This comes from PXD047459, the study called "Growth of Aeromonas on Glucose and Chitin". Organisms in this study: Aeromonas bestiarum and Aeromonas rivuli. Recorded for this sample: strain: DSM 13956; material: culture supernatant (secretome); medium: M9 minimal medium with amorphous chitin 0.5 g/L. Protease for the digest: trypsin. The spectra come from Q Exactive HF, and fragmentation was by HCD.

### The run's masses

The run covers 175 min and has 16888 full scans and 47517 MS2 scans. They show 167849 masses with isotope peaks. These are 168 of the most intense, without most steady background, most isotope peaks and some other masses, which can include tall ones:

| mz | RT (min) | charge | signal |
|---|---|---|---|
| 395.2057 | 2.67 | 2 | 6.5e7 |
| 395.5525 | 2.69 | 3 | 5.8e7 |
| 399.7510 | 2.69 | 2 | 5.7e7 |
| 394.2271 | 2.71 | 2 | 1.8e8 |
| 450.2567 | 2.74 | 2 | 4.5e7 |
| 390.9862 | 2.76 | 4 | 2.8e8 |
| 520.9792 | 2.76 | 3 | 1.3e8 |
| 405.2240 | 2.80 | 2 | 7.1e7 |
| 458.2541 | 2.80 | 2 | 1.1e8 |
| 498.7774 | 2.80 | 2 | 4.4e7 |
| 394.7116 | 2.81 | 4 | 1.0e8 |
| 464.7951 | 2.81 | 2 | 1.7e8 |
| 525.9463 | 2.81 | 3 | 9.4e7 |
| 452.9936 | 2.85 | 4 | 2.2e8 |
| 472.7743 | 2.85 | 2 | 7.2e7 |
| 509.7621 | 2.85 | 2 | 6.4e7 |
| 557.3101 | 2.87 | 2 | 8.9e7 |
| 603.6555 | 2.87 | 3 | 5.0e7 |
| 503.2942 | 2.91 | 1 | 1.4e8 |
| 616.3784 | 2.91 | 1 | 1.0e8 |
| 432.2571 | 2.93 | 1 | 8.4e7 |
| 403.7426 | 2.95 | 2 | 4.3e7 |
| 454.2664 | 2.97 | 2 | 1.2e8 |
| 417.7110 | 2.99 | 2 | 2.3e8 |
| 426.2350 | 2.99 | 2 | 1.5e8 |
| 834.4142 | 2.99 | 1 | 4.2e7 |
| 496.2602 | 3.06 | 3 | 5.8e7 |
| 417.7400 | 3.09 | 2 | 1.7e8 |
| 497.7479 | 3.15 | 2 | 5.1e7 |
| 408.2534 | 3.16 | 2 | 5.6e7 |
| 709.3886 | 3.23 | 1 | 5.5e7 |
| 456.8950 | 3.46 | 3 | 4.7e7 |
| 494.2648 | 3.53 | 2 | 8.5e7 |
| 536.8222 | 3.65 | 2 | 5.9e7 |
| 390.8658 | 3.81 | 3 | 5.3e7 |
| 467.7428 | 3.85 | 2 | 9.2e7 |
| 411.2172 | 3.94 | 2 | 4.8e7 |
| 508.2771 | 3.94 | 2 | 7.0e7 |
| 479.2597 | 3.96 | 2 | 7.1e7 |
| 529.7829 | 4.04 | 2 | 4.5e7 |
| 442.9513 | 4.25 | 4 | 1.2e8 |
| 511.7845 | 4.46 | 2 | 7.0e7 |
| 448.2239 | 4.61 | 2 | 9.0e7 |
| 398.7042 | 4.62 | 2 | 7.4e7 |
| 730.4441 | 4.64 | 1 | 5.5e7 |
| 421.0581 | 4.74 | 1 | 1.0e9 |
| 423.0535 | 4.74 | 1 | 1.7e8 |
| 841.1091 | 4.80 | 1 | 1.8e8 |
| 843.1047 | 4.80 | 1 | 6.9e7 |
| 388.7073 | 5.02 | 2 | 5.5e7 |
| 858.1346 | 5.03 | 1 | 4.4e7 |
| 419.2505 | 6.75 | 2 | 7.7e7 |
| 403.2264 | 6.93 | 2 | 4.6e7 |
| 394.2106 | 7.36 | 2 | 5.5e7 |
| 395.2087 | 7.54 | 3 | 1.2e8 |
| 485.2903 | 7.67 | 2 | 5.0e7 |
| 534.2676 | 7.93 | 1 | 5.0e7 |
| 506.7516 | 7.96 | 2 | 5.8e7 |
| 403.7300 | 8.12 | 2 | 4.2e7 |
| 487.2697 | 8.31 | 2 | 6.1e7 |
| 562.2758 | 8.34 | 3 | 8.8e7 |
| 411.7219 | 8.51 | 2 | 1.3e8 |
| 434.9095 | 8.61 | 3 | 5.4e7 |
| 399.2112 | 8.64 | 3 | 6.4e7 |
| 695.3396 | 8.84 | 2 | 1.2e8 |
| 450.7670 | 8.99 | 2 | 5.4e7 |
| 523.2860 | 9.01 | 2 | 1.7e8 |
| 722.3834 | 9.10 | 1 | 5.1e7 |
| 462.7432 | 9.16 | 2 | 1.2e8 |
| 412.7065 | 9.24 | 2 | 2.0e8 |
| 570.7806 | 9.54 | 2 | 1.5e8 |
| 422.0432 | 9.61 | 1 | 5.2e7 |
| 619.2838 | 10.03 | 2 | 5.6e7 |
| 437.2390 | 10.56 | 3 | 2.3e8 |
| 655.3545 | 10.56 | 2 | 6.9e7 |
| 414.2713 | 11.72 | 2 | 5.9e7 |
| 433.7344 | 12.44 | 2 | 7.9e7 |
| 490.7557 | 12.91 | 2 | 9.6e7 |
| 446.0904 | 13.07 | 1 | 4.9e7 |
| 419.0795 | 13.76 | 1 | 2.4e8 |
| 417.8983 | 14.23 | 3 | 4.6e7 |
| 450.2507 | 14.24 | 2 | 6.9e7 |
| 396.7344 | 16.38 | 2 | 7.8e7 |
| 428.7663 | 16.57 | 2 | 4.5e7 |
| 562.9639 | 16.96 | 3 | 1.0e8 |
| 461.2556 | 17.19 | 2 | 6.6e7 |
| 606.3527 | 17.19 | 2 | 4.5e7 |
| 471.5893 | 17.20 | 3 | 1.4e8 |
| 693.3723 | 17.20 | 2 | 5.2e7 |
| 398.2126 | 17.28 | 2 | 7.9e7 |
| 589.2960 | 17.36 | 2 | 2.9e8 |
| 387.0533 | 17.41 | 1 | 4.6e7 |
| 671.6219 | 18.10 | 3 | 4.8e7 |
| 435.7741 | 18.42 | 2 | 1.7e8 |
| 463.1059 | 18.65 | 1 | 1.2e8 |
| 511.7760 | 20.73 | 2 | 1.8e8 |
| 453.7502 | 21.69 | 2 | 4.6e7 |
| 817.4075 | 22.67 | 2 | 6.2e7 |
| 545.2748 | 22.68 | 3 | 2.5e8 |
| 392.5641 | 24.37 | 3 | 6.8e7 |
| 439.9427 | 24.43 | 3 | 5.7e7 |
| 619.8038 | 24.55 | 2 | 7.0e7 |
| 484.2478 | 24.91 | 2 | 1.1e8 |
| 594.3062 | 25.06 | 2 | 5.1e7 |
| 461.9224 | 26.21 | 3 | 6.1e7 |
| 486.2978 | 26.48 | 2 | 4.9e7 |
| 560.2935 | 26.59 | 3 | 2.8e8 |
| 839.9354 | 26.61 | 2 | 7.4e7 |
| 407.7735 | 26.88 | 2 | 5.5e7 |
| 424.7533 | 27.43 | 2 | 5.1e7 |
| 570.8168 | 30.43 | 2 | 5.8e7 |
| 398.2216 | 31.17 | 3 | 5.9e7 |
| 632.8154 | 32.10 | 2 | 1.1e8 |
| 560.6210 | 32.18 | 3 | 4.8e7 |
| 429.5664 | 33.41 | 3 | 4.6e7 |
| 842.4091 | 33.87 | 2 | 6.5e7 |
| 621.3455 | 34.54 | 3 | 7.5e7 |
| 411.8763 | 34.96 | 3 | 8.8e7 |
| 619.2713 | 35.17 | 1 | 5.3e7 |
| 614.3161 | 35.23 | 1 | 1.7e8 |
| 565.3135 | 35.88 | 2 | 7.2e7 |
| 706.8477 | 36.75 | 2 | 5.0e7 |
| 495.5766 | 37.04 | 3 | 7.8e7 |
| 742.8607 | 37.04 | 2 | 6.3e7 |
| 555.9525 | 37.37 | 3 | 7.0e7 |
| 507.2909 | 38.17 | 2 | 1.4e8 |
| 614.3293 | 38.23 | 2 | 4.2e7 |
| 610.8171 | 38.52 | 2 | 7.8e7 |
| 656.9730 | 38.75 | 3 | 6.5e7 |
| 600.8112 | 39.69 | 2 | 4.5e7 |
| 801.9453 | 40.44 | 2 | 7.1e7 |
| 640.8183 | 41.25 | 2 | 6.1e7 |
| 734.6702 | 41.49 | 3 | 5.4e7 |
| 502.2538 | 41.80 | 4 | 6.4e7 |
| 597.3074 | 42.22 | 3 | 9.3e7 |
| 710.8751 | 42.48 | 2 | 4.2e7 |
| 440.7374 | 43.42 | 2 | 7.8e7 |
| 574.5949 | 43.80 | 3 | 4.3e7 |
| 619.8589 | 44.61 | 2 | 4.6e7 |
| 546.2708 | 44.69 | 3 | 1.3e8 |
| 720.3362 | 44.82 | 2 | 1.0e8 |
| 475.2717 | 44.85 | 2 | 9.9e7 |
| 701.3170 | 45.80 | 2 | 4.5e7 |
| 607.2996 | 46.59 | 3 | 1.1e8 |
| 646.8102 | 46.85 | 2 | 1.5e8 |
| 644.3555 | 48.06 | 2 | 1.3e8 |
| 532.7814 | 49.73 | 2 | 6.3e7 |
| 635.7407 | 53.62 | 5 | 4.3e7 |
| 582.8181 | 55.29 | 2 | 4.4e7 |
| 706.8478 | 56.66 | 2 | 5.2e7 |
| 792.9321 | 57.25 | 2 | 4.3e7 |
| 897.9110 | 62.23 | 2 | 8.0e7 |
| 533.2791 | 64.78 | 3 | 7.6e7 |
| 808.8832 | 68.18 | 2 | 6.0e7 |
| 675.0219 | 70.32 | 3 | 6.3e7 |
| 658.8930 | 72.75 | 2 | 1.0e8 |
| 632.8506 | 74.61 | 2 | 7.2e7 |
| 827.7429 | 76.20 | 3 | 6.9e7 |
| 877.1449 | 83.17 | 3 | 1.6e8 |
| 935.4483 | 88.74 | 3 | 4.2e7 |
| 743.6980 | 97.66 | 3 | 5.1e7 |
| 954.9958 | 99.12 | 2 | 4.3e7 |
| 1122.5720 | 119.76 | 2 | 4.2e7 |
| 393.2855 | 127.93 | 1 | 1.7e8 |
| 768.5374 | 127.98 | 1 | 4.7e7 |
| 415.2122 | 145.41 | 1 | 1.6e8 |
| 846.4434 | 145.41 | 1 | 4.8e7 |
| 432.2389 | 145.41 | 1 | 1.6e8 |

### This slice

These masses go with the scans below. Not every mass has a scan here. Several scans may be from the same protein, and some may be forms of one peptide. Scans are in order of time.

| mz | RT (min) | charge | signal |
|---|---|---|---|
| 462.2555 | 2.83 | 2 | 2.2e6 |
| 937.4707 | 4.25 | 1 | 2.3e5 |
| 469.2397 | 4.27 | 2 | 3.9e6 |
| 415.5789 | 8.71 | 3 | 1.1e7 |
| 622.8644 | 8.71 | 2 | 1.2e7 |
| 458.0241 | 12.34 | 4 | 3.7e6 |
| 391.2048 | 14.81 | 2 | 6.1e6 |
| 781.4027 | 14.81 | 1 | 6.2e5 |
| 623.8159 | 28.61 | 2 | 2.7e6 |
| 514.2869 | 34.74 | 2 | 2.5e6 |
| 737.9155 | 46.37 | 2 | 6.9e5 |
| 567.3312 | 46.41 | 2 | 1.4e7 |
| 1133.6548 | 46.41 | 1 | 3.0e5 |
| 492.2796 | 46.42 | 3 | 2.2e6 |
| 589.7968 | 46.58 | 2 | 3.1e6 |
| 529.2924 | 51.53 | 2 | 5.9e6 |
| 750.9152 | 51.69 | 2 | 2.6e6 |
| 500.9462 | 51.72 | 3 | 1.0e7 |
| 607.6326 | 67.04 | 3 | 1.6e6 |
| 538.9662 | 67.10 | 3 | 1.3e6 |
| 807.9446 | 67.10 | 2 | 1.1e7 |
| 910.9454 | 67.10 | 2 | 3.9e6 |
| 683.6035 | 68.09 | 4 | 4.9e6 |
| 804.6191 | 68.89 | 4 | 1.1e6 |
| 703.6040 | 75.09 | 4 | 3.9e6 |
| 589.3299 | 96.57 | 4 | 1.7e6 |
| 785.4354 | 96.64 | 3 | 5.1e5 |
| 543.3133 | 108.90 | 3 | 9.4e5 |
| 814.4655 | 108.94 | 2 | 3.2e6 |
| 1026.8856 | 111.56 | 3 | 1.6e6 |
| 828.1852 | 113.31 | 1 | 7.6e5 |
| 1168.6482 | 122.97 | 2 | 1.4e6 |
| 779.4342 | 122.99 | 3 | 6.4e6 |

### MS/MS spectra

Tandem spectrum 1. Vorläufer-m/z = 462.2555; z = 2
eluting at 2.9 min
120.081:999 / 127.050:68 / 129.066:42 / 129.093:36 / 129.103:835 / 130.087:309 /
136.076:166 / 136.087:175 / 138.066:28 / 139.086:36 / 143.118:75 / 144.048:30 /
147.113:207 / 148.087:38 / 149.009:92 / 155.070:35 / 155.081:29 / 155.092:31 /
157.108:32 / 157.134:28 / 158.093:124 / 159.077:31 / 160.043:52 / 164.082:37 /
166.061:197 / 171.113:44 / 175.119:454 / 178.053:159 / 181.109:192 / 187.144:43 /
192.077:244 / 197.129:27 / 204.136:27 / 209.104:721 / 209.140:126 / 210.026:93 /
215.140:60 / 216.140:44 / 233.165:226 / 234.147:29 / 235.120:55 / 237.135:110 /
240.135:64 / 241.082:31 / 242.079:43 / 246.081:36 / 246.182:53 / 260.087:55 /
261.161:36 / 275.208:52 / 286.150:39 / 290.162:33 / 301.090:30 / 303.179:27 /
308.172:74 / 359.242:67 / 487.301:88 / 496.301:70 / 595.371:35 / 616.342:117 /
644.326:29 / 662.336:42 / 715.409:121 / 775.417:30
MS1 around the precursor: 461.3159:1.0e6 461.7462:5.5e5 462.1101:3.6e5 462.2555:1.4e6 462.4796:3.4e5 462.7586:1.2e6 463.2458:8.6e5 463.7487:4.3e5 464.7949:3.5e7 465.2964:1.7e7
Labelled peaks:
175.119 → y1 +R
303.179 → y3 +GA
487.301 → y5 +LA
616.342 → y6 +E
715.409 → y7 +V
209.104 → b2 +AH
308.172 → b3 +V
157.108 → y1-H2O
158.093 → y1-NH3
286.150 → y3-NH3
290.162 → b3-H2O
181.109 → a2
Match: AHVELAGAR, 98%
Source protein: Tryptophanase (tnaA, A0AAW7I967, Aeromonas bestiarum)

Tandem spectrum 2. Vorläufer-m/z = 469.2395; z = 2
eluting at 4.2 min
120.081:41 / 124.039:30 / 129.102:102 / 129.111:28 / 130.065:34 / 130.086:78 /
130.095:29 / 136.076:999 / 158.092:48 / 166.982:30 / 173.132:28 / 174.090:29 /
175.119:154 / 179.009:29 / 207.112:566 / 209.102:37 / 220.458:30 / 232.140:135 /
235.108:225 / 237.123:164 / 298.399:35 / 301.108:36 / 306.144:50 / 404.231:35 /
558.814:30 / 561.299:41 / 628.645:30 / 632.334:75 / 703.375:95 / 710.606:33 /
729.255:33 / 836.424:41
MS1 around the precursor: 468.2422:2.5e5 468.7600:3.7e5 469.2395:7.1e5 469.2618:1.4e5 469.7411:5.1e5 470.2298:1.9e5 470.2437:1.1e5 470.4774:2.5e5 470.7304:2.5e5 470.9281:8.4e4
Labelled peaks:
175.119 → y1 +R
232.140 → y2 +G
561.299 → y5 +TVE
632.334 → y6 +A
703.375 → y7 +A
235.108 → b2 +AY
306.144 → b3 +A
158.092 → y1-NH3
207.112 → a2
136.076 → immonium Y
Match: AYAATVEGR, 99%
Source protein: 3-ketoacyl-CoA thiolase (fadA, A0AAP4JFL8, Aeromonas bestiarum)

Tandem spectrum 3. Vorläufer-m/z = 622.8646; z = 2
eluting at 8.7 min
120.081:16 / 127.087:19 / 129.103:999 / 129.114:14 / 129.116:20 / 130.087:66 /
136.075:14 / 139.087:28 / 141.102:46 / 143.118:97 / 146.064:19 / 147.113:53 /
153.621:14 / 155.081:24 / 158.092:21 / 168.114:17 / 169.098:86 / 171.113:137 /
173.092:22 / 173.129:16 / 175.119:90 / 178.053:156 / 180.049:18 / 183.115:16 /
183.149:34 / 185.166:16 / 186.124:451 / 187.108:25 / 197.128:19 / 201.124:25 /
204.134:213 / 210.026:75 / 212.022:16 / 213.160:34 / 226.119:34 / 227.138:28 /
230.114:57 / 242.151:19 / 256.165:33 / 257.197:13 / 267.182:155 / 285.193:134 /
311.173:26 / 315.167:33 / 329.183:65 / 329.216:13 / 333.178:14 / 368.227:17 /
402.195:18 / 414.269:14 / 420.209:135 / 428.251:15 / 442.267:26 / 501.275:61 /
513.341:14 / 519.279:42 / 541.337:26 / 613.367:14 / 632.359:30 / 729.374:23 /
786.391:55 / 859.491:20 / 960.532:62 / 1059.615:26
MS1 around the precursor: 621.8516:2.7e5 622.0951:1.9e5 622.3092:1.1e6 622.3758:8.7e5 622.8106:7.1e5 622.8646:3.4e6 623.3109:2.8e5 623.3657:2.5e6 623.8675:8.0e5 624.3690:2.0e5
Labelled peaks:
147.113 → y1 +K
204.134 → y2 +G
333.178 → y3 +E
420.209 → y4 +S
519.279 → y5 +V
632.359 → y6 +L
859.491 → y8 +QV
960.532 → y9 +T
1059.615 → y10 +V
186.124 → b2 +GK
285.193 → b3 +V
613.367 → b6 +TQV
129.103 → y1-H2O
130.087 → y1-NH3
187.108 → y2-NH3
315.167 → y3-H2O
402.195 → y4-H2O
168.114 → b2-H2O
169.098 → b2-NH3
267.182 → b3-H2O
368.227 → b4-H2O
257.197 → a3
173.129 → int VT-CO
183.115 → int VT-H2O
185.166 → int VL-CO
201.124 → int VT
213.160 → int VL
230.114 → int TQ
311.173 → int VTQ-H2O
329.183 → int VTQ
329.216 → int KVT
428.251 → int VTQV
442.267 → int TQVL
Match: GKVTQVLVSEGK, 99%
Source protein: Large ribosomal subunit protein uL24 (rplX, A0AAP4JFI4, Aeromonas bestiarum)

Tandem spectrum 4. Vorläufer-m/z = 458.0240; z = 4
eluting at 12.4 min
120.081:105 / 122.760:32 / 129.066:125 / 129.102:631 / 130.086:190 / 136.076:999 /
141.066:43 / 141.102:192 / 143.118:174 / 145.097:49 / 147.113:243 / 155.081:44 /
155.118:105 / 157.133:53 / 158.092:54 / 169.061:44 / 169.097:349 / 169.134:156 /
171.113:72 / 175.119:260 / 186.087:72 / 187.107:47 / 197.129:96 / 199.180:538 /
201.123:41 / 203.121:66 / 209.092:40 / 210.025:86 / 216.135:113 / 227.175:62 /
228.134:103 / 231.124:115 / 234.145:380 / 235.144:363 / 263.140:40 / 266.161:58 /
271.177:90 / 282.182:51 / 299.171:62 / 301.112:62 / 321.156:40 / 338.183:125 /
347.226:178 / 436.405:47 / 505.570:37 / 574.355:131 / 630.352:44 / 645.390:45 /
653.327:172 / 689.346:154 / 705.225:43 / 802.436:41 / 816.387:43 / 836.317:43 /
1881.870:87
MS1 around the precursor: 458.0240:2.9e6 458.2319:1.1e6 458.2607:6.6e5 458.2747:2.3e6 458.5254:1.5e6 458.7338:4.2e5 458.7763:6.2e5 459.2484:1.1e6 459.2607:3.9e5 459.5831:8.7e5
Labelled peaks:
147.113 → y1 +K
234.145 → y2 +S
347.226 → y3 +I
574.355 → y6 +GGI
645.390 → y7 +A
266.161 → b2 +KH
129.102 → y1-H2O
130.086 → y1-NH3
216.135 → y2-H2O
Match: KHQKPVPALGQAGGIISK, 90%
Source protein: Large ribosomal subunit protein uL24 (rplX, A0AAP4JFI4, Aeromonas bestiarum)

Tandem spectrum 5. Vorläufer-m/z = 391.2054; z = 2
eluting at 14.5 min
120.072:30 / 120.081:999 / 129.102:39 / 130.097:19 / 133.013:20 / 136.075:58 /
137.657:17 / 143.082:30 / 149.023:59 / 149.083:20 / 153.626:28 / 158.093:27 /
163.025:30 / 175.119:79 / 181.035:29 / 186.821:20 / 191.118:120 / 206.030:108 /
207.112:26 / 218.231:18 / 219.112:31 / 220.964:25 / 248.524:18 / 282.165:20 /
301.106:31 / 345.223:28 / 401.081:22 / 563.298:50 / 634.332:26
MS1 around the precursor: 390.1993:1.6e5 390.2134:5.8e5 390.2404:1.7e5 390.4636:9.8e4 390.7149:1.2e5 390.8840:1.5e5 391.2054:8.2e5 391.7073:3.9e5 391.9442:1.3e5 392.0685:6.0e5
Labelled peaks:
175.119 → y1 +R
345.223 → y3 +IG
563.298 → y5 +SM
634.332 → y6 +A
219.112 → b2 +FA
158.093 → y1-NH3
191.118 → a2
120.081 → immonium F
Match: FASMIGR, 90%
Source protein: 2,3-bisphosphoglycerate-independent phosphoglycerate mutase (gpmM, A0ABT7Q268, Aeromonas bestiarum)

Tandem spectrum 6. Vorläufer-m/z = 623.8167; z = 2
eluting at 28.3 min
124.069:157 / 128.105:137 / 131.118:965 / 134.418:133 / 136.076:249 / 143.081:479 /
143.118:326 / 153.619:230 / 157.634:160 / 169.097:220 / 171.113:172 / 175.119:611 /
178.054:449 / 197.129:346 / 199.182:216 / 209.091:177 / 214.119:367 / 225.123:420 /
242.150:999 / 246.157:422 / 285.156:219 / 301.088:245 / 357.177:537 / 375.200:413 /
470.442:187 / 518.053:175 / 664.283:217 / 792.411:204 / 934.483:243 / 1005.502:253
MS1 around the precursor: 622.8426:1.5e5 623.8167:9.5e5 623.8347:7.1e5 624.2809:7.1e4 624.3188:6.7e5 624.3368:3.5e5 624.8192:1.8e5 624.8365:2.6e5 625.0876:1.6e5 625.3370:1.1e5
Labelled peaks:
175.119 → y1 +R
246.157 → y2 +A
375.200 → y3 +E
242.150 → b2 +LQ
357.177 → b3 +D
225.123 → b2-NH3
Match: LQDLLSSDEAR, 90%
Source protein: Type VI secretion system contractile sheath small subunit (tssB, A0AAW7HYX5, Aeromonas bestiarum)

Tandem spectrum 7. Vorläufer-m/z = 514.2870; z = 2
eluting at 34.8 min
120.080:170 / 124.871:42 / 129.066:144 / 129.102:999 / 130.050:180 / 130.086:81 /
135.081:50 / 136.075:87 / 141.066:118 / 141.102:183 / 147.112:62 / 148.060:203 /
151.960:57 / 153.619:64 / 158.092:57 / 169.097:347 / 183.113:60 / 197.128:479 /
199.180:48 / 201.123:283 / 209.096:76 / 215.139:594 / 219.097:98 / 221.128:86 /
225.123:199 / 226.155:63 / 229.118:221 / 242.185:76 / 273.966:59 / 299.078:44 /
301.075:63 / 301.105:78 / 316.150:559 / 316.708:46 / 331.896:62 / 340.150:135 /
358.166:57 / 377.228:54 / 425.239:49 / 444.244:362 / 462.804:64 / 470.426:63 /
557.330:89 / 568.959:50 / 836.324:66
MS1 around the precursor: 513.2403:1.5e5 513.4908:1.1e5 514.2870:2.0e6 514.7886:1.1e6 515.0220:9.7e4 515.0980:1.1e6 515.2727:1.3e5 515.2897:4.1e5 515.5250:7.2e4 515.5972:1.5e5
Labelled peaks:
148.060 → y1 +E
219.097 → y2 +A
316.150 → y3 +P
444.244 → y4 +K
557.330 → y5 +I
130.050 → y1-H2O
225.123 → b2-H2O
340.150 → b3-H2O
215.139 → a2
Match: ELDLIKPAE, 99%
Source protein: Type VI secretion system contractile sheath small subunit (tssB, A0AAW7HYX5, Aeromonas bestiarum)

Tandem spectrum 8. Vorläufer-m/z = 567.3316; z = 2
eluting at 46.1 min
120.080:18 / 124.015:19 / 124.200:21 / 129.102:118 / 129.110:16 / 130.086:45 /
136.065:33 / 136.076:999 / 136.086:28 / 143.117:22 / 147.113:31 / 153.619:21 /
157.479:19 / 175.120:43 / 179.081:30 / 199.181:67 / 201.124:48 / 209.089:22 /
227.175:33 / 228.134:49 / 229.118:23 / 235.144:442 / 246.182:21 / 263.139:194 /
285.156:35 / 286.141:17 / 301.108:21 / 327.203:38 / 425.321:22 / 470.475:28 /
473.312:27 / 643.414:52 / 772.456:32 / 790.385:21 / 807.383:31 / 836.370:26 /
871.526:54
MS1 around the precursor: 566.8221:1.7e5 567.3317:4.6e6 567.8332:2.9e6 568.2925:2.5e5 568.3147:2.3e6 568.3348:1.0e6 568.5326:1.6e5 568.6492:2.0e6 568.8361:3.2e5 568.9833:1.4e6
Labelled peaks:
147.113 → y1 +K
246.182 → y2 +V
473.312 → y4 +NL
643.414 → y6 +GI
772.456 → y7 +E
871.526 → y8 +V
263.139 → b2 +VY
129.102 → y1-H2O
130.086 → y1-NH3
235.144 → a2
201.124 → int VE-CO
228.134 → int IN
229.118 → int VE
285.156 → int GIN
286.141 → int VEG
327.203 → int NLV
136.076 → immonium Y
Match: VYVEGINLVK, 99%
Source protein: Large ribosomal subunit protein uL24 (rplX, A0AAP4JFI4, Aeromonas bestiarum)

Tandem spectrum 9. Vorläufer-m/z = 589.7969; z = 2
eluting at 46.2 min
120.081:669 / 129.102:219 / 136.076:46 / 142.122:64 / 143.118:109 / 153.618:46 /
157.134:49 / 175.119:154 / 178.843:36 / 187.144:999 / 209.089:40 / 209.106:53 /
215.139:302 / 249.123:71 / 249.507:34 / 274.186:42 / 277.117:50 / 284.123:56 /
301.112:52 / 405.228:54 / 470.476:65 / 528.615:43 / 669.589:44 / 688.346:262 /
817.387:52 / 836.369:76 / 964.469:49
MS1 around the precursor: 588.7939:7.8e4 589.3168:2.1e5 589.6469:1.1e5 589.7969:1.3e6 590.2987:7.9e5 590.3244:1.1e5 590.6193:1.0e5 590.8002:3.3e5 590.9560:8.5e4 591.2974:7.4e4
Labelled peaks:
175.119 → y1 +R
274.186 → y2 +V
405.228 → y3 +M
688.346 → y6 +PGE
817.387 → y7 +E
964.469 → y8 +F
215.139 → b2 +TL
187.144 → a2
249.123 → int FE-CO
277.117 → int FE
284.123 → int EPG
120.081 → immonium F
Match: TLFEPGEMVR, 99%
Source protein: Transcription termination/antitermination protein NusG (nusG, A0AAW7I2G0, Aeromonas bestiarum)

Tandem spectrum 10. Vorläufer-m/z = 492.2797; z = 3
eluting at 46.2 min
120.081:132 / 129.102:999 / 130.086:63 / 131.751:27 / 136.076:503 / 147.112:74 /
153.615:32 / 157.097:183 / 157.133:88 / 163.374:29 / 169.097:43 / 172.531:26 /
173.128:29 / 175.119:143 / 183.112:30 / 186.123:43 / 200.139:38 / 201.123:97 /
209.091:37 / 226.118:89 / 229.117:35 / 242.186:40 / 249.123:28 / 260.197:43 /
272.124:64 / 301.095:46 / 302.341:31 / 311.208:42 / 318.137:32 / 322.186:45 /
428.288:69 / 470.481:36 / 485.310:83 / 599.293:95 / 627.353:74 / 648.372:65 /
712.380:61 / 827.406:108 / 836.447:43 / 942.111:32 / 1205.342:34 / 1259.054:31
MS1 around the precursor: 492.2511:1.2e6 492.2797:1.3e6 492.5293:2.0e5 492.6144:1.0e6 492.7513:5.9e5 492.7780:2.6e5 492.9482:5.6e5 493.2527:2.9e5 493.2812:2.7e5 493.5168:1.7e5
Labelled peaks:
147.112 → y1 +K
260.197 → y2 +L
428.288 → y4 +PA
485.310 → y5 +G
648.372 → y6 +Y
627.353 → b5
129.102 → y1-H2O
130.086 → y1-NH3
242.186 → y2-H2O
226.118 → int GPA
136.076 → immonium Y
Match: LRELDSLYGPALK, 95%
Source protein: Alanine dehydrogenase (ald, A0ABT7Q2B7, Aeromonas bestiarum)

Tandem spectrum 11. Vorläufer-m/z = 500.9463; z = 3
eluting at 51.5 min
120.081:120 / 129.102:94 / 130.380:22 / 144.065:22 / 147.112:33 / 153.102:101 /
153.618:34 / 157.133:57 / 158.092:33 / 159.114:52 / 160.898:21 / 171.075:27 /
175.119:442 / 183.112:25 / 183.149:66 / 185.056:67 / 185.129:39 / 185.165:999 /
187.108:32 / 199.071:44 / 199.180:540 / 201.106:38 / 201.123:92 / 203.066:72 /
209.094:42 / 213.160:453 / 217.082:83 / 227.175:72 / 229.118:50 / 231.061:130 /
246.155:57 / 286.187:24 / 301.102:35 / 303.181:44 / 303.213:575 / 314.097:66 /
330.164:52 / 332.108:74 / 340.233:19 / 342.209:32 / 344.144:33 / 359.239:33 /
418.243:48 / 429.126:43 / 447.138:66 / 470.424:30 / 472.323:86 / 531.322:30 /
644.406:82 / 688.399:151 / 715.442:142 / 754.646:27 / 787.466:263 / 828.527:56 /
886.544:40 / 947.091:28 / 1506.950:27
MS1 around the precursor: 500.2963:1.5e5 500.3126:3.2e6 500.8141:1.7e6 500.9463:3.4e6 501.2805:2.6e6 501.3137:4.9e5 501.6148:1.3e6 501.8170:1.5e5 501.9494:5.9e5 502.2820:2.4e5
Labelled peaks:
175.119 → y1 +R
303.213 → y2 +K
418.243 → y3 +D
531.322 → y4 +I
644.406 → y5 +I
715.442 → y6 +A
828.527 → y7 +I
227.175 → b2 +LL
158.092 → y1-NH3
286.187 → y2-NH3
199.180 → a2
314.097 → int DDT-H2O
330.164 → int TDI
332.108 → int DDT
344.144 → int LDD
447.138 → int DDTD
Match: LLDDTDIAIIDKR, 99%
Source protein: Ribose-phosphate pyrophosphokinase (prs, A0AAP4JCA7, Aeromonas bestiarum)

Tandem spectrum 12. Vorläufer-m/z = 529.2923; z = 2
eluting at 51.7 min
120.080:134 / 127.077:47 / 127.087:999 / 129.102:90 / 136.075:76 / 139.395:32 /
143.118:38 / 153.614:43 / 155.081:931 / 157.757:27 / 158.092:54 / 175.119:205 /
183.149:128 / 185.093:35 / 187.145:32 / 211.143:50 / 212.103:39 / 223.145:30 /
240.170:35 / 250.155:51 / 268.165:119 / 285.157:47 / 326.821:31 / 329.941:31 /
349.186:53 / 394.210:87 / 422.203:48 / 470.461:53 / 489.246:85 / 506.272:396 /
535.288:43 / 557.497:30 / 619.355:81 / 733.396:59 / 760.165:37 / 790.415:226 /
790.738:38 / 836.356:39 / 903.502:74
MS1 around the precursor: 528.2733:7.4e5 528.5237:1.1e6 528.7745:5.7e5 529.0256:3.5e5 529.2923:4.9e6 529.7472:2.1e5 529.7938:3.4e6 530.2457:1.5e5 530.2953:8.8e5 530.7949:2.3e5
Labelled peaks:
175.119 → y1 +R
506.272 → y4 +PSF
619.355 → y5 +I
733.396 → y6 +N
790.415 → y7 +G
903.502 → y8 +L
155.081 → b2 +GP
268.165 → b3 +L
158.092 → y1-NH3
489.246 → y4-NH3
250.155 → b3-H2O
422.203 → b5-NH3
535.288 → b6-NH3
127.087 → a2
240.170 → a3
183.149 → int PL-CO
185.093 → int PS
211.143 → int PL
285.157 → int LGN
120.080 → immonium F
Match: GPLGNIPSFR, 99%
Source protein: Type VI secretion system contractile sheath small subunit (tssB, A0AAW7HYX5, Aeromonas bestiarum)

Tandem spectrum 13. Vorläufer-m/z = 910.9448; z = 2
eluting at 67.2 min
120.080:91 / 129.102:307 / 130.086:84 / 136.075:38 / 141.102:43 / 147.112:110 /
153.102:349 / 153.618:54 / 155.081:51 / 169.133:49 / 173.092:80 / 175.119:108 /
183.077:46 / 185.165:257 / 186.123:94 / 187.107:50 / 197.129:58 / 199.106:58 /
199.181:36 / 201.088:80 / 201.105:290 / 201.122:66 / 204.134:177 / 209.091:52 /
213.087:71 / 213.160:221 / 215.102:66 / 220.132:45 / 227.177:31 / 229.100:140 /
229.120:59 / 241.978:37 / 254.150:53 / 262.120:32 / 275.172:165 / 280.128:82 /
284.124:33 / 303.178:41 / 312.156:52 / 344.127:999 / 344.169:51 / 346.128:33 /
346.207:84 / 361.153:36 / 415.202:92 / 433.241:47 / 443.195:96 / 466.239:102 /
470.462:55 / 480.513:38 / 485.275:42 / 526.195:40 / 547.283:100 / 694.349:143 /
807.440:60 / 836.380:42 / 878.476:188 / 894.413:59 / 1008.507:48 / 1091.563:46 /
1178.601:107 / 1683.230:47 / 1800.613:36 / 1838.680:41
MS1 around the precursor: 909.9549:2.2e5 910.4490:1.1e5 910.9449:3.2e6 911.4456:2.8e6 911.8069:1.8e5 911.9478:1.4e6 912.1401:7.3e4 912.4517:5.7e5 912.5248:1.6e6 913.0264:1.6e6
Labelled peaks:
147.112 → y1 +K
204.134 → y2 +G
275.172 → y3 +A
346.207 → y4 +A
433.241 → y5 +S
547.283 → y6 +N
694.349 → y7 +F
807.440 → y8 +L
878.476 → y9 +A
1091.563 → y11 +NV
1178.601 → y12 +S
201.088 → b2 +EA
129.102 → y1-H2O
130.086 → y1-NH3
186.123 → y2-H2O
187.107 → y2-NH3
183.077 → b2-H2O
280.128 → b3-H2O
526.195 → b5-H2O
173.092 → a2
344.127 → int PMD
443.195 → int PMDV
120.080 → immonium F
Match: EAPMDVSNVALFNSAAGK, 99%
Source protein: Large ribosomal subunit protein uL24 (rplX, A0AAP4JFI4, Aeromonas bestiarum)

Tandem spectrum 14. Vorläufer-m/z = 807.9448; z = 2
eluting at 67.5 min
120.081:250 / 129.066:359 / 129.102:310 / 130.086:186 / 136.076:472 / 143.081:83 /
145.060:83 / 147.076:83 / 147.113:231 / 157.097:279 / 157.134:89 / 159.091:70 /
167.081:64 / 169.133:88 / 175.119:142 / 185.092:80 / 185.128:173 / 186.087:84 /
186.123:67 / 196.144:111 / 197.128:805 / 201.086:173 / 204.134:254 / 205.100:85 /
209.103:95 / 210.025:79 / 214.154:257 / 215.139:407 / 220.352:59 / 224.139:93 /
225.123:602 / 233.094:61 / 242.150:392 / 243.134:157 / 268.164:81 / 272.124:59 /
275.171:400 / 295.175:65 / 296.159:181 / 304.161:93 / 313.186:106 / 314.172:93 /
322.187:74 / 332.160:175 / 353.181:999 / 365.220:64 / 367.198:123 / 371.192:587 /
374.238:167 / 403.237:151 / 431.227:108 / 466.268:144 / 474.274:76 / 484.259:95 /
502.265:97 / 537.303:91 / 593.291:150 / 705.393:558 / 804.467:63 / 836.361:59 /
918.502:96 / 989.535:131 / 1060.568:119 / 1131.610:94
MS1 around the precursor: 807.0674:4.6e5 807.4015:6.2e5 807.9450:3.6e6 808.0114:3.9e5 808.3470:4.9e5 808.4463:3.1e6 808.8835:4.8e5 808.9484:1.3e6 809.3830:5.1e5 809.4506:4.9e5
Labelled peaks:
147.113 → y1 +K
204.134 → y2 +G
275.171 → y3 +A
374.238 → y4 +V
705.393 → y7 +PSF
804.467 → y8 +V
918.502 → y9 +N
989.535 → y10 +A
1060.568 → y11 +A
1131.610 → y12 +A
243.134 → b2 +EI
371.192 → b3 +Q
129.102 → y1-H2O
130.086 → y1-NH3
186.123 → y2-H2O
225.123 → b2-H2O
353.181 → b3-H2O
466.268 → b4-H2O
537.303 → b5-H2O
215.139 → a2
129.066 → int AG
143.081 → int AA
157.097 → int PS-CO
157.134 → int IA-CO
167.081 → int PS-H2O
169.133 → int VP-CO
185.092 → int PS
185.128 → int IA
186.087 → int AN
197.128 → int VP
214.154 → int IQ-CO
242.150 → int IQ
313.186 → int QIA
332.160 → int PSF
431.227 → int VPSF
502.265 → int PSFVA
120.081 → immonium F
Match: EIQIAAANVPSFVAGK, 99%
Source protein: DNA-binding protein HU-alpha (hupA, A0AAP4JET5, Aeromonas bestiarum)

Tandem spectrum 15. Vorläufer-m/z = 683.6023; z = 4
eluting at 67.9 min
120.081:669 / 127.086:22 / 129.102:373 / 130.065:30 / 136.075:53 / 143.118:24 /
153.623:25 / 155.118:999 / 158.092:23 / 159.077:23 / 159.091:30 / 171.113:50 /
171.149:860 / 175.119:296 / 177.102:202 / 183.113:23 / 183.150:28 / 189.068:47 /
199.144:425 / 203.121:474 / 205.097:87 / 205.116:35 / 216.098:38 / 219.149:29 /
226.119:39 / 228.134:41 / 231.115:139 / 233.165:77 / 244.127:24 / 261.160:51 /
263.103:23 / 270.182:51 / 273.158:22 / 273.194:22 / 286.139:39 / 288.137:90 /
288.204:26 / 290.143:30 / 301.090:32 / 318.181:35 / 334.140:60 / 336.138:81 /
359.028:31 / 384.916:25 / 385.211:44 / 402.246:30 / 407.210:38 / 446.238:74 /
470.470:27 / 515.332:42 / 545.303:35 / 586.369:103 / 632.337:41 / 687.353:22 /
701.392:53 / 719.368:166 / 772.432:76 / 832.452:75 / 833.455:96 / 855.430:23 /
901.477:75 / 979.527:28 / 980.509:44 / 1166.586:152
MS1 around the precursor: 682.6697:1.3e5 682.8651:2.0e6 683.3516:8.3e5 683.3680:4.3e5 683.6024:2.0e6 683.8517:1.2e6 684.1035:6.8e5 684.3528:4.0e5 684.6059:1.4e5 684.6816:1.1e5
Labelled peaks:
175.119 → y1 +R
402.246 → y3 +LN
515.332 → y4 +I
586.369 → y5 +A
701.392 → y6 +D
772.432 → y7 +A
901.477 → y8 +E
231.115 → b2 +VM
288.137 → b3 +G
158.092 → y1-NH3
203.121 → a2
216.098 → int GGT
228.134 → int IGG
318.181 → int GFI
336.138 → int MGF
120.081 → immonium F
Match: VMGFIGGTSDRPAPISDKEADAILNR at M+1, 90%
Source protein: Transcription termination/antitermination protein NusG (nusG, A0AAW7I2G0, Aeromonas bestiarum)

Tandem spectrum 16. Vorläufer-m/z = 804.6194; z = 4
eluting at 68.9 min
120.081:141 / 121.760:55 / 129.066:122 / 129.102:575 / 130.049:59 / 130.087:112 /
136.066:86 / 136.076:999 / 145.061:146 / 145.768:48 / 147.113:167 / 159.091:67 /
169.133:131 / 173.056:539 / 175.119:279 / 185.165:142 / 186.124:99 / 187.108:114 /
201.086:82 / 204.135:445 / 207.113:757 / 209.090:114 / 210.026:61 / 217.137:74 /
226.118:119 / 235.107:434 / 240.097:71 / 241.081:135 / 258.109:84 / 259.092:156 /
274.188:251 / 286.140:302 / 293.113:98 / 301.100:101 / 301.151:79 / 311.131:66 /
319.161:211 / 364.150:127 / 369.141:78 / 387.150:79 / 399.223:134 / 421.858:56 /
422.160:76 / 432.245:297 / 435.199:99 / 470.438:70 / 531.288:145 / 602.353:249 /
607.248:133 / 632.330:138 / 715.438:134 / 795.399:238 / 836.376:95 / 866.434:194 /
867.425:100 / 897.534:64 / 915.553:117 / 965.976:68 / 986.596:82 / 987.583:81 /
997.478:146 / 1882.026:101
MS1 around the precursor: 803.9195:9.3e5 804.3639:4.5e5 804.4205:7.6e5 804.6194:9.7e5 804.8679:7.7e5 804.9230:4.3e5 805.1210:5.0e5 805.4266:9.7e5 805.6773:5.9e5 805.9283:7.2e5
Labelled peaks:
175.119 → y1 +R
274.188 → y2 +V
531.288 → y5 +GAE
632.330 → y6 +T
795.399 → y7 +Y
866.434 → y8 +A
997.478 → y9 +M
435.199 → b3 +RYD
607.248 → b5 +GD
240.097 → int GAE-H2O
258.109 → int GAE
120.081 → immonium F
136.076 → immonium Y
Match: RYDGDFNTQHYSYDKDVLMAYTGAEVR at M+1, 90%
Source protein: TIGR04219 family outer membrane beta-barrel protein (OB935_11620, A0AAP4JDG9, Aeromonas bestiarum)

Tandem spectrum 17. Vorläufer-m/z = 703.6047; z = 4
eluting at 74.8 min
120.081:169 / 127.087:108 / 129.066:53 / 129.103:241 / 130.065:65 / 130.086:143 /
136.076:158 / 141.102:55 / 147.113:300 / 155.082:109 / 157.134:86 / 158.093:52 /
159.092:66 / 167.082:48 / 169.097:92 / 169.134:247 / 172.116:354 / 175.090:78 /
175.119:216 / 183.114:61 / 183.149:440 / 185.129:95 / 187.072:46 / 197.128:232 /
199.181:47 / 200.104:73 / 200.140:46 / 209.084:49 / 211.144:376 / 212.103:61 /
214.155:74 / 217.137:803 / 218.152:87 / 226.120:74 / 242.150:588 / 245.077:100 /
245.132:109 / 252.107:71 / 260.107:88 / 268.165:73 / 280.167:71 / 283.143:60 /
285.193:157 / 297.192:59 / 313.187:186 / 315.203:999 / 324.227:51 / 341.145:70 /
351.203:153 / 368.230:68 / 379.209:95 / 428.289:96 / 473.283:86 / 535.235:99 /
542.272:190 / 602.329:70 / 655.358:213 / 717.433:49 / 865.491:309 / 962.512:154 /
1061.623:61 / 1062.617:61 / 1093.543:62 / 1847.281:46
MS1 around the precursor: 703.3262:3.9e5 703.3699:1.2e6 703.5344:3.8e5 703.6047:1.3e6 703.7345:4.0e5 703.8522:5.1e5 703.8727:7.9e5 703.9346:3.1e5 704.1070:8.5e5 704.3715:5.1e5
Labelled peaks:
175.119 → y1 +R
379.209 → y3 +FG
542.272 → y4 +Y
655.358 → y5 +I
865.491 → y7 +PL
1061.623 → y9 +PV
245.132 → b2 +ML
158.093 → y1-NH3
217.137 → a2
324.227 → int PLI
120.081 → immonium F
136.076 → immonium Y
Match: MLDEETGQAHTAHTNLPVPLIYFGR at M+1, 90%
Source protein: 2,3-bisphosphoglycerate-independent phosphoglycerate mutase (gpmM, A0ABT7Q268, Aeromonas bestiarum)

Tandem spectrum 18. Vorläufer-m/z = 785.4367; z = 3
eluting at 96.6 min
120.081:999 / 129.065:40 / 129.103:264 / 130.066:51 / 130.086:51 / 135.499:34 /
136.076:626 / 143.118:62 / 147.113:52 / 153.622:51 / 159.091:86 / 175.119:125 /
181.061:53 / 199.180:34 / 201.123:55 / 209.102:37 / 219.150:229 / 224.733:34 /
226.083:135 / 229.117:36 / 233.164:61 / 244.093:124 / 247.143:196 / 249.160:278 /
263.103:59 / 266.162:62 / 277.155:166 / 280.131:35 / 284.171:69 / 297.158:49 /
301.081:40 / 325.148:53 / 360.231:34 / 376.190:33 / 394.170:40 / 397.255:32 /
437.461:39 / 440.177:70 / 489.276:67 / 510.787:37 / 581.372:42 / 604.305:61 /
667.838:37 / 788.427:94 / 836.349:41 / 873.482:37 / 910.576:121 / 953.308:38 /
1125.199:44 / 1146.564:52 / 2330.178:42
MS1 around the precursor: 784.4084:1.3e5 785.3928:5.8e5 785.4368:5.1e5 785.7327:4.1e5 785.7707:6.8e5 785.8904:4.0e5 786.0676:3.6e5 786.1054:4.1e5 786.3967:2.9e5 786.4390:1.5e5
Labelled peaks:
147.113 → y1 +K
284.171 → y2 +H
397.255 → y3 +I
581.372 → y5 +AI
247.143 → b2 +VF
360.231 → b3 +I
129.103 → y1-H2O
130.086 → y1-NH3
266.162 → y2-H2O
219.150 → a2
120.081 → immonium F
Match: VFISELKVEELSEAAQAIIHK, 90%
Source protein: 2-oxoadipate dioxygenase/decarboxylase (OB959_06330, A0AAW7HZS6, Aeromonas bestiarum)

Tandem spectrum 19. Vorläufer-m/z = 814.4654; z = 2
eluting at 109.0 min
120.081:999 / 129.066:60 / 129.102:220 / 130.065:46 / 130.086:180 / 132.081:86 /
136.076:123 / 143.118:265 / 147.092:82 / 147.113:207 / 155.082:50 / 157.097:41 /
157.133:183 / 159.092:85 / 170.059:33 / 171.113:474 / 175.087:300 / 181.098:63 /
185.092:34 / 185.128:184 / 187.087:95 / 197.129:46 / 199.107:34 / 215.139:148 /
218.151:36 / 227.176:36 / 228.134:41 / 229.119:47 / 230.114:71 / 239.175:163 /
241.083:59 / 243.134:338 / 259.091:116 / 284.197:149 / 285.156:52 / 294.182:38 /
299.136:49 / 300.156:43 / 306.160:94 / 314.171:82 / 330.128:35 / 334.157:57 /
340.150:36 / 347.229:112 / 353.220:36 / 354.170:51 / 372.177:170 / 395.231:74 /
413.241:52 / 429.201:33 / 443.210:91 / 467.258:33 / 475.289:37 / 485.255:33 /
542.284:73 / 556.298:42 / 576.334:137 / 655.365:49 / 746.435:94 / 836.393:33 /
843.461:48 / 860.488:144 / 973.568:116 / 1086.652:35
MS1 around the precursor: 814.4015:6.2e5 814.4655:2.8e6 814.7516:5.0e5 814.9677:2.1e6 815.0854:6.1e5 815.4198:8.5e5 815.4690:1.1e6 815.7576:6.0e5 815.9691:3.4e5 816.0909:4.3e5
Labelled peaks:
147.113 → y1 +K
347.229 → y3 +SL
475.289 → y4 +Q
576.334 → y5 +T
746.435 → y7 +GI
860.488 → y8 +N
973.568 → y9 +I
1086.652 → y10 +I
171.113 → b2 +VA
284.197 → b3 +L
413.241 → b4 +E
542.284 → b5 +E
655.365 → b6 +I
129.102 → y1-H2O
130.086 → y1-NH3
843.461 → y8-NH3
395.231 → b4-H2O
143.118 → a2
285.156 → int ING
314.171 → int ALE
372.177 → int LEE
443.210 → int ALEE
Match: VALEEIINGITQSLK, 99%
Source protein: DNA-binding protein HU-alpha (hupA, A0AAP4JET5, Aeromonas bestiarum)

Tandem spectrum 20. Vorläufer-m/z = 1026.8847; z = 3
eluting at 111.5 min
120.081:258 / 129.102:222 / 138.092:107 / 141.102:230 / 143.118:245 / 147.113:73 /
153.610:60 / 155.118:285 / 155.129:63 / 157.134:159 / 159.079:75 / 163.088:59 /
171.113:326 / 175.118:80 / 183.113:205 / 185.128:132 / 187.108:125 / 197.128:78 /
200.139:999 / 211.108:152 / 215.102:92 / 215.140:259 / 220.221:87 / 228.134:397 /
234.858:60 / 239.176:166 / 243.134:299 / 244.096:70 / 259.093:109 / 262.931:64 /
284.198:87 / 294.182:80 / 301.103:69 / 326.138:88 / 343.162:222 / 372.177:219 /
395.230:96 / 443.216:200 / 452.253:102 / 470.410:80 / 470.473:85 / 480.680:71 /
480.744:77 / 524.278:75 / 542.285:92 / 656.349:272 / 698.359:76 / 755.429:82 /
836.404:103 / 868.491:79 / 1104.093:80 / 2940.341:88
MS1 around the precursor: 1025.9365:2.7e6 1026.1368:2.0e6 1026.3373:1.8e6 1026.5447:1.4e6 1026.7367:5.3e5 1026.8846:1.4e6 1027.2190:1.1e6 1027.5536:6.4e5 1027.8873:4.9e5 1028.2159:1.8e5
Labelled peaks:
147.113 → y1 +K
294.182 → y2 +F
395.230 → y3 +T
452.253 → y4 +G
656.349 → y6 +GF
868.491 → y8 +LV
171.113 → b2 +VA
284.198 → b3 +L
542.285 → b5 +EE
129.102 → y1-H2O
524.278 → b5-H2O
143.118 → a2
343.162 → int GDAV
372.177 → int LEE
443.216 → int ALEE
120.081 → immonium F
Match: VALEEIIN[Deamidated]GITQSLKEGDAVQLVGFGTFK at M+1, 80%; VALEEIINGITQSLKEGDAVQ[Deamidated]LVGFGTFK at M+1, 5%
Source protein: DNA-binding protein HU-alpha (hupA, A0AAP4JET5, Aeromonas bestiarum)

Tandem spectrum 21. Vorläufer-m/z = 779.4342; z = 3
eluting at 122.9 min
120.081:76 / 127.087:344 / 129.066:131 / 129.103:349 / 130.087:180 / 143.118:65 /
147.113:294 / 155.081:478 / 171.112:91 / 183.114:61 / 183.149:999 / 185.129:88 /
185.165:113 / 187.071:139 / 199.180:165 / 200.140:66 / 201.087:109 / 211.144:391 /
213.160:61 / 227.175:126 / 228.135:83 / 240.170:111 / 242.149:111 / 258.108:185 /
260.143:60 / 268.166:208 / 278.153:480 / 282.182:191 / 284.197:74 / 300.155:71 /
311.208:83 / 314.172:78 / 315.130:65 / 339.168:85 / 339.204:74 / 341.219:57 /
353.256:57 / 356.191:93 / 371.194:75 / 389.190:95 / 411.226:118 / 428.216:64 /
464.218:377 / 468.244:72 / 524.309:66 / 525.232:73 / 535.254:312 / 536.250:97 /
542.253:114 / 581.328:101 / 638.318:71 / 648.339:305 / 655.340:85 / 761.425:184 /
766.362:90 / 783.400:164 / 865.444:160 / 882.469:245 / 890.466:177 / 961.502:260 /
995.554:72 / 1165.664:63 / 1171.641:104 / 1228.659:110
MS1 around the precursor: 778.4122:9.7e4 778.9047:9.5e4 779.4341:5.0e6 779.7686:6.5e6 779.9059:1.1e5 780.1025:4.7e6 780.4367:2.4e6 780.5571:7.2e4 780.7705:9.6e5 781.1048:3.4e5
Labelled peaks:
147.113 → y1 +K
278.153 → y2 +M
464.218 → y4 +GE
535.254 → y5 +A
648.339 → y6 +I
761.425 → y7 +I
890.466 → y8 +E
961.502 → y9 +A
1171.641 → y11 +PL
1228.659 → y12 +G
171.112 → b2 +LG
300.155 → b3 +E
428.216 → b4 +Q
542.253 → b5 +N
655.340 → b6 +L
783.400 → b7 +Q
882.469 → b8 +V
995.554 → b9 +I
1165.664 → b11 +LG
129.103 → y1-H2O
130.087 → y1-NH3
260.143 → y2-H2O
525.232 → b5-NH3
638.318 → b6-NH3
865.444 → b8-NH3
143.118 → a2
127.087 → int GP-CO
129.066 → int AG
155.081 → int GP
183.149 → int PL-CO
185.129 → int LA
185.165 → int VI-CO
187.071 → int GE
199.180 → int IL-CO
200.140 → int NL-CO
201.087 → int AE
211.144 → int PL
213.160 → int VI
227.175 → int IL
228.135 → int NL
242.149 → int LQ
258.108 → int EQ
268.166 → int LGP
282.182 → int PLA
284.197 → int ILG
314.172 → int LAE
315.130 → int GEQ
339.204 → int GPLA
341.219 → int LQV
356.191 → int QNL
371.194 → int IAGE
411.226 → int PLAE
524.309 → int PLAEI
Match: LGEQNLQVILGPLAEIIAGEMK, 99%
Source protein: N-acetylglucosamine-specific PTS transporter subunit IIBC (nagE, A0AAW7I5N8, Aeromonas bestiarum)

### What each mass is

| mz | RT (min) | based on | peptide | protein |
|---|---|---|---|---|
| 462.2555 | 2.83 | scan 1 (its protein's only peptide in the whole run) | AHVELAGAR | tnaA (rests on one peptide) |
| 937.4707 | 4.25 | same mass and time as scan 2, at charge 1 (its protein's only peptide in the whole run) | AYAATVEGR | fadA (rests on one peptide) |
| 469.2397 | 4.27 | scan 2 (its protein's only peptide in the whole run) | AYAATVEGR | fadA (rests on one peptide) |
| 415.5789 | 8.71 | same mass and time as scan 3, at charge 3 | GKVTQVLVSEGK | rplX |
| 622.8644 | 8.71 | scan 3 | GKVTQVLVSEGK | rplX |
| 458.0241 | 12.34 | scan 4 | KHQKPVPALGQAGGIISK | rplX |
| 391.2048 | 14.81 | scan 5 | FASMIGR | gpmM |
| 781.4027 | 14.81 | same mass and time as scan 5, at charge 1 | FASMIGR | gpmM |
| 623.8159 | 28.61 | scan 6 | LQDLLSSDEAR | tssB |
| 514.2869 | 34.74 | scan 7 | ELDLIKPAE | tssB |
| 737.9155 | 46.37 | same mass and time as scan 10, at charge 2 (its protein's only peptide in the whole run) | LRELDSLYGPALK | ald (rests on one peptide) |
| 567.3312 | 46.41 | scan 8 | VYVEGINLVK | rplX |
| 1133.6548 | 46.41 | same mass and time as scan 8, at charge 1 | VYVEGINLVK | rplX |
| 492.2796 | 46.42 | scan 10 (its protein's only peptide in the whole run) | LRELDSLYGPALK | ald (rests on one peptide) |
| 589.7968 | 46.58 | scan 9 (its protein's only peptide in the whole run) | TLFEPGEMVR | nusG (rests on one peptide) |
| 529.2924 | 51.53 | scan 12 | GPLGNIPSFR | tssB |
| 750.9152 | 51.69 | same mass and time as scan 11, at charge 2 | LLDDTDIAIIDKR | prs |
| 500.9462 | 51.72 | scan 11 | LLDDTDIAIIDKR | prs |
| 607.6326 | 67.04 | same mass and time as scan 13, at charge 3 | EAPMDVSNVALFNSAAGK | rplX |
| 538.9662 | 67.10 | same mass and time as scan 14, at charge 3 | EIQIAAANVPSFVAGK | hupA |
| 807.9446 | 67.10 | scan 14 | EIQIAAANVPSFVAGK | hupA |
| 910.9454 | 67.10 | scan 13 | EAPMDVSNVALFNSAAGK | rplX |
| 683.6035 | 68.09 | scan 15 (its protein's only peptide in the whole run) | VMGFIGGTSDRPAPISDKEADAILNR at M+1 | nusG (rests on one peptide) |
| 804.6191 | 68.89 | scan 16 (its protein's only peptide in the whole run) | RYDGDFNTQHYSYDKDVLMAYTGAEVR at M+1 | TIGR04219 family outer membrane beta-barrel protein (A0AAP4JDG9) (rests on one peptide) |
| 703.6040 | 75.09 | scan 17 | MLDEETGQAHTAHTNLPVPLIYFGR at M+1 | gpmM |
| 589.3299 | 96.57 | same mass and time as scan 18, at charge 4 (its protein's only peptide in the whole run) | VFISELKVEELSEAAQAIIHK | 2-oxoadipate dioxygenase/decarboxylase (A0AAW7HZS6) (rests on one peptide) |
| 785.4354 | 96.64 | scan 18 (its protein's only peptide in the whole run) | VFISELKVEELSEAAQAIIHK | 2-oxoadipate dioxygenase/decarboxylase (A0AAW7HZS6) (rests on one peptide) |
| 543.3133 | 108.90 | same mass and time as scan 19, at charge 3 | VALEEIINGITQSLK | hupA |
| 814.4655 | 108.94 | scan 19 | VALEEIINGITQSLK | hupA |
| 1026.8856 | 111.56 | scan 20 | VALEEIIN[Deamidated]GITQSLKEGDAVQLVGFGTFK at M+1 (uncertain) | hupA |
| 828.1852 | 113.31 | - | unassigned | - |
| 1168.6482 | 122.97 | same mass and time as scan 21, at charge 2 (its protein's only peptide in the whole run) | LGEQNLQVILGPLAEIIAGEMK | nagE (rests on one peptide) |
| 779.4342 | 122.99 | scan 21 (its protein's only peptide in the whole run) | LGEQNLQVILGPLAEIIAGEMK | nagE (rests on one peptide) |

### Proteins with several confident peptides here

- Scans 3, 4, 8 and 13: 4 peptides of Large ribosomal subunit protein uL24 (rplX, A0AAP4JFI4, Aeromonas bestiarum). These scans cover residues 23-80 of its 105 residues.
- Scans 5 and 17: 2 peptides of 2,3-bisphosphoglycerate-independent phosphoglycerate mutase (gpmM, A0ABT7Q268, Aeromonas bestiarum). These scans cover residues 181-187 and 447-471 of its 509 residues.
- Scans 6, 7 and 12: 3 peptides of Type VI secretion system contractile sheath small subunit (tssB, A0AAW7HYX5, Aeromonas bestiarum). These scans cover residues 131-140, 143-153 and 159-167 of its 167 residues.
- Scans 9 and 15: 2 peptides of Transcription termination/antitermination protein NusG (nusG, A0AAW7I2G0, Aeromonas bestiarum). These scans cover residues 83-108 and 120-129 of its 175 residues.
- Scans 14, 19 and 20: 3 peptides of DNA-binding protein HU-alpha (hupA, A0AAP4JET5, Aeromonas bestiarum). These scans cover residues 23-51 and 68-83 of its 90 residues.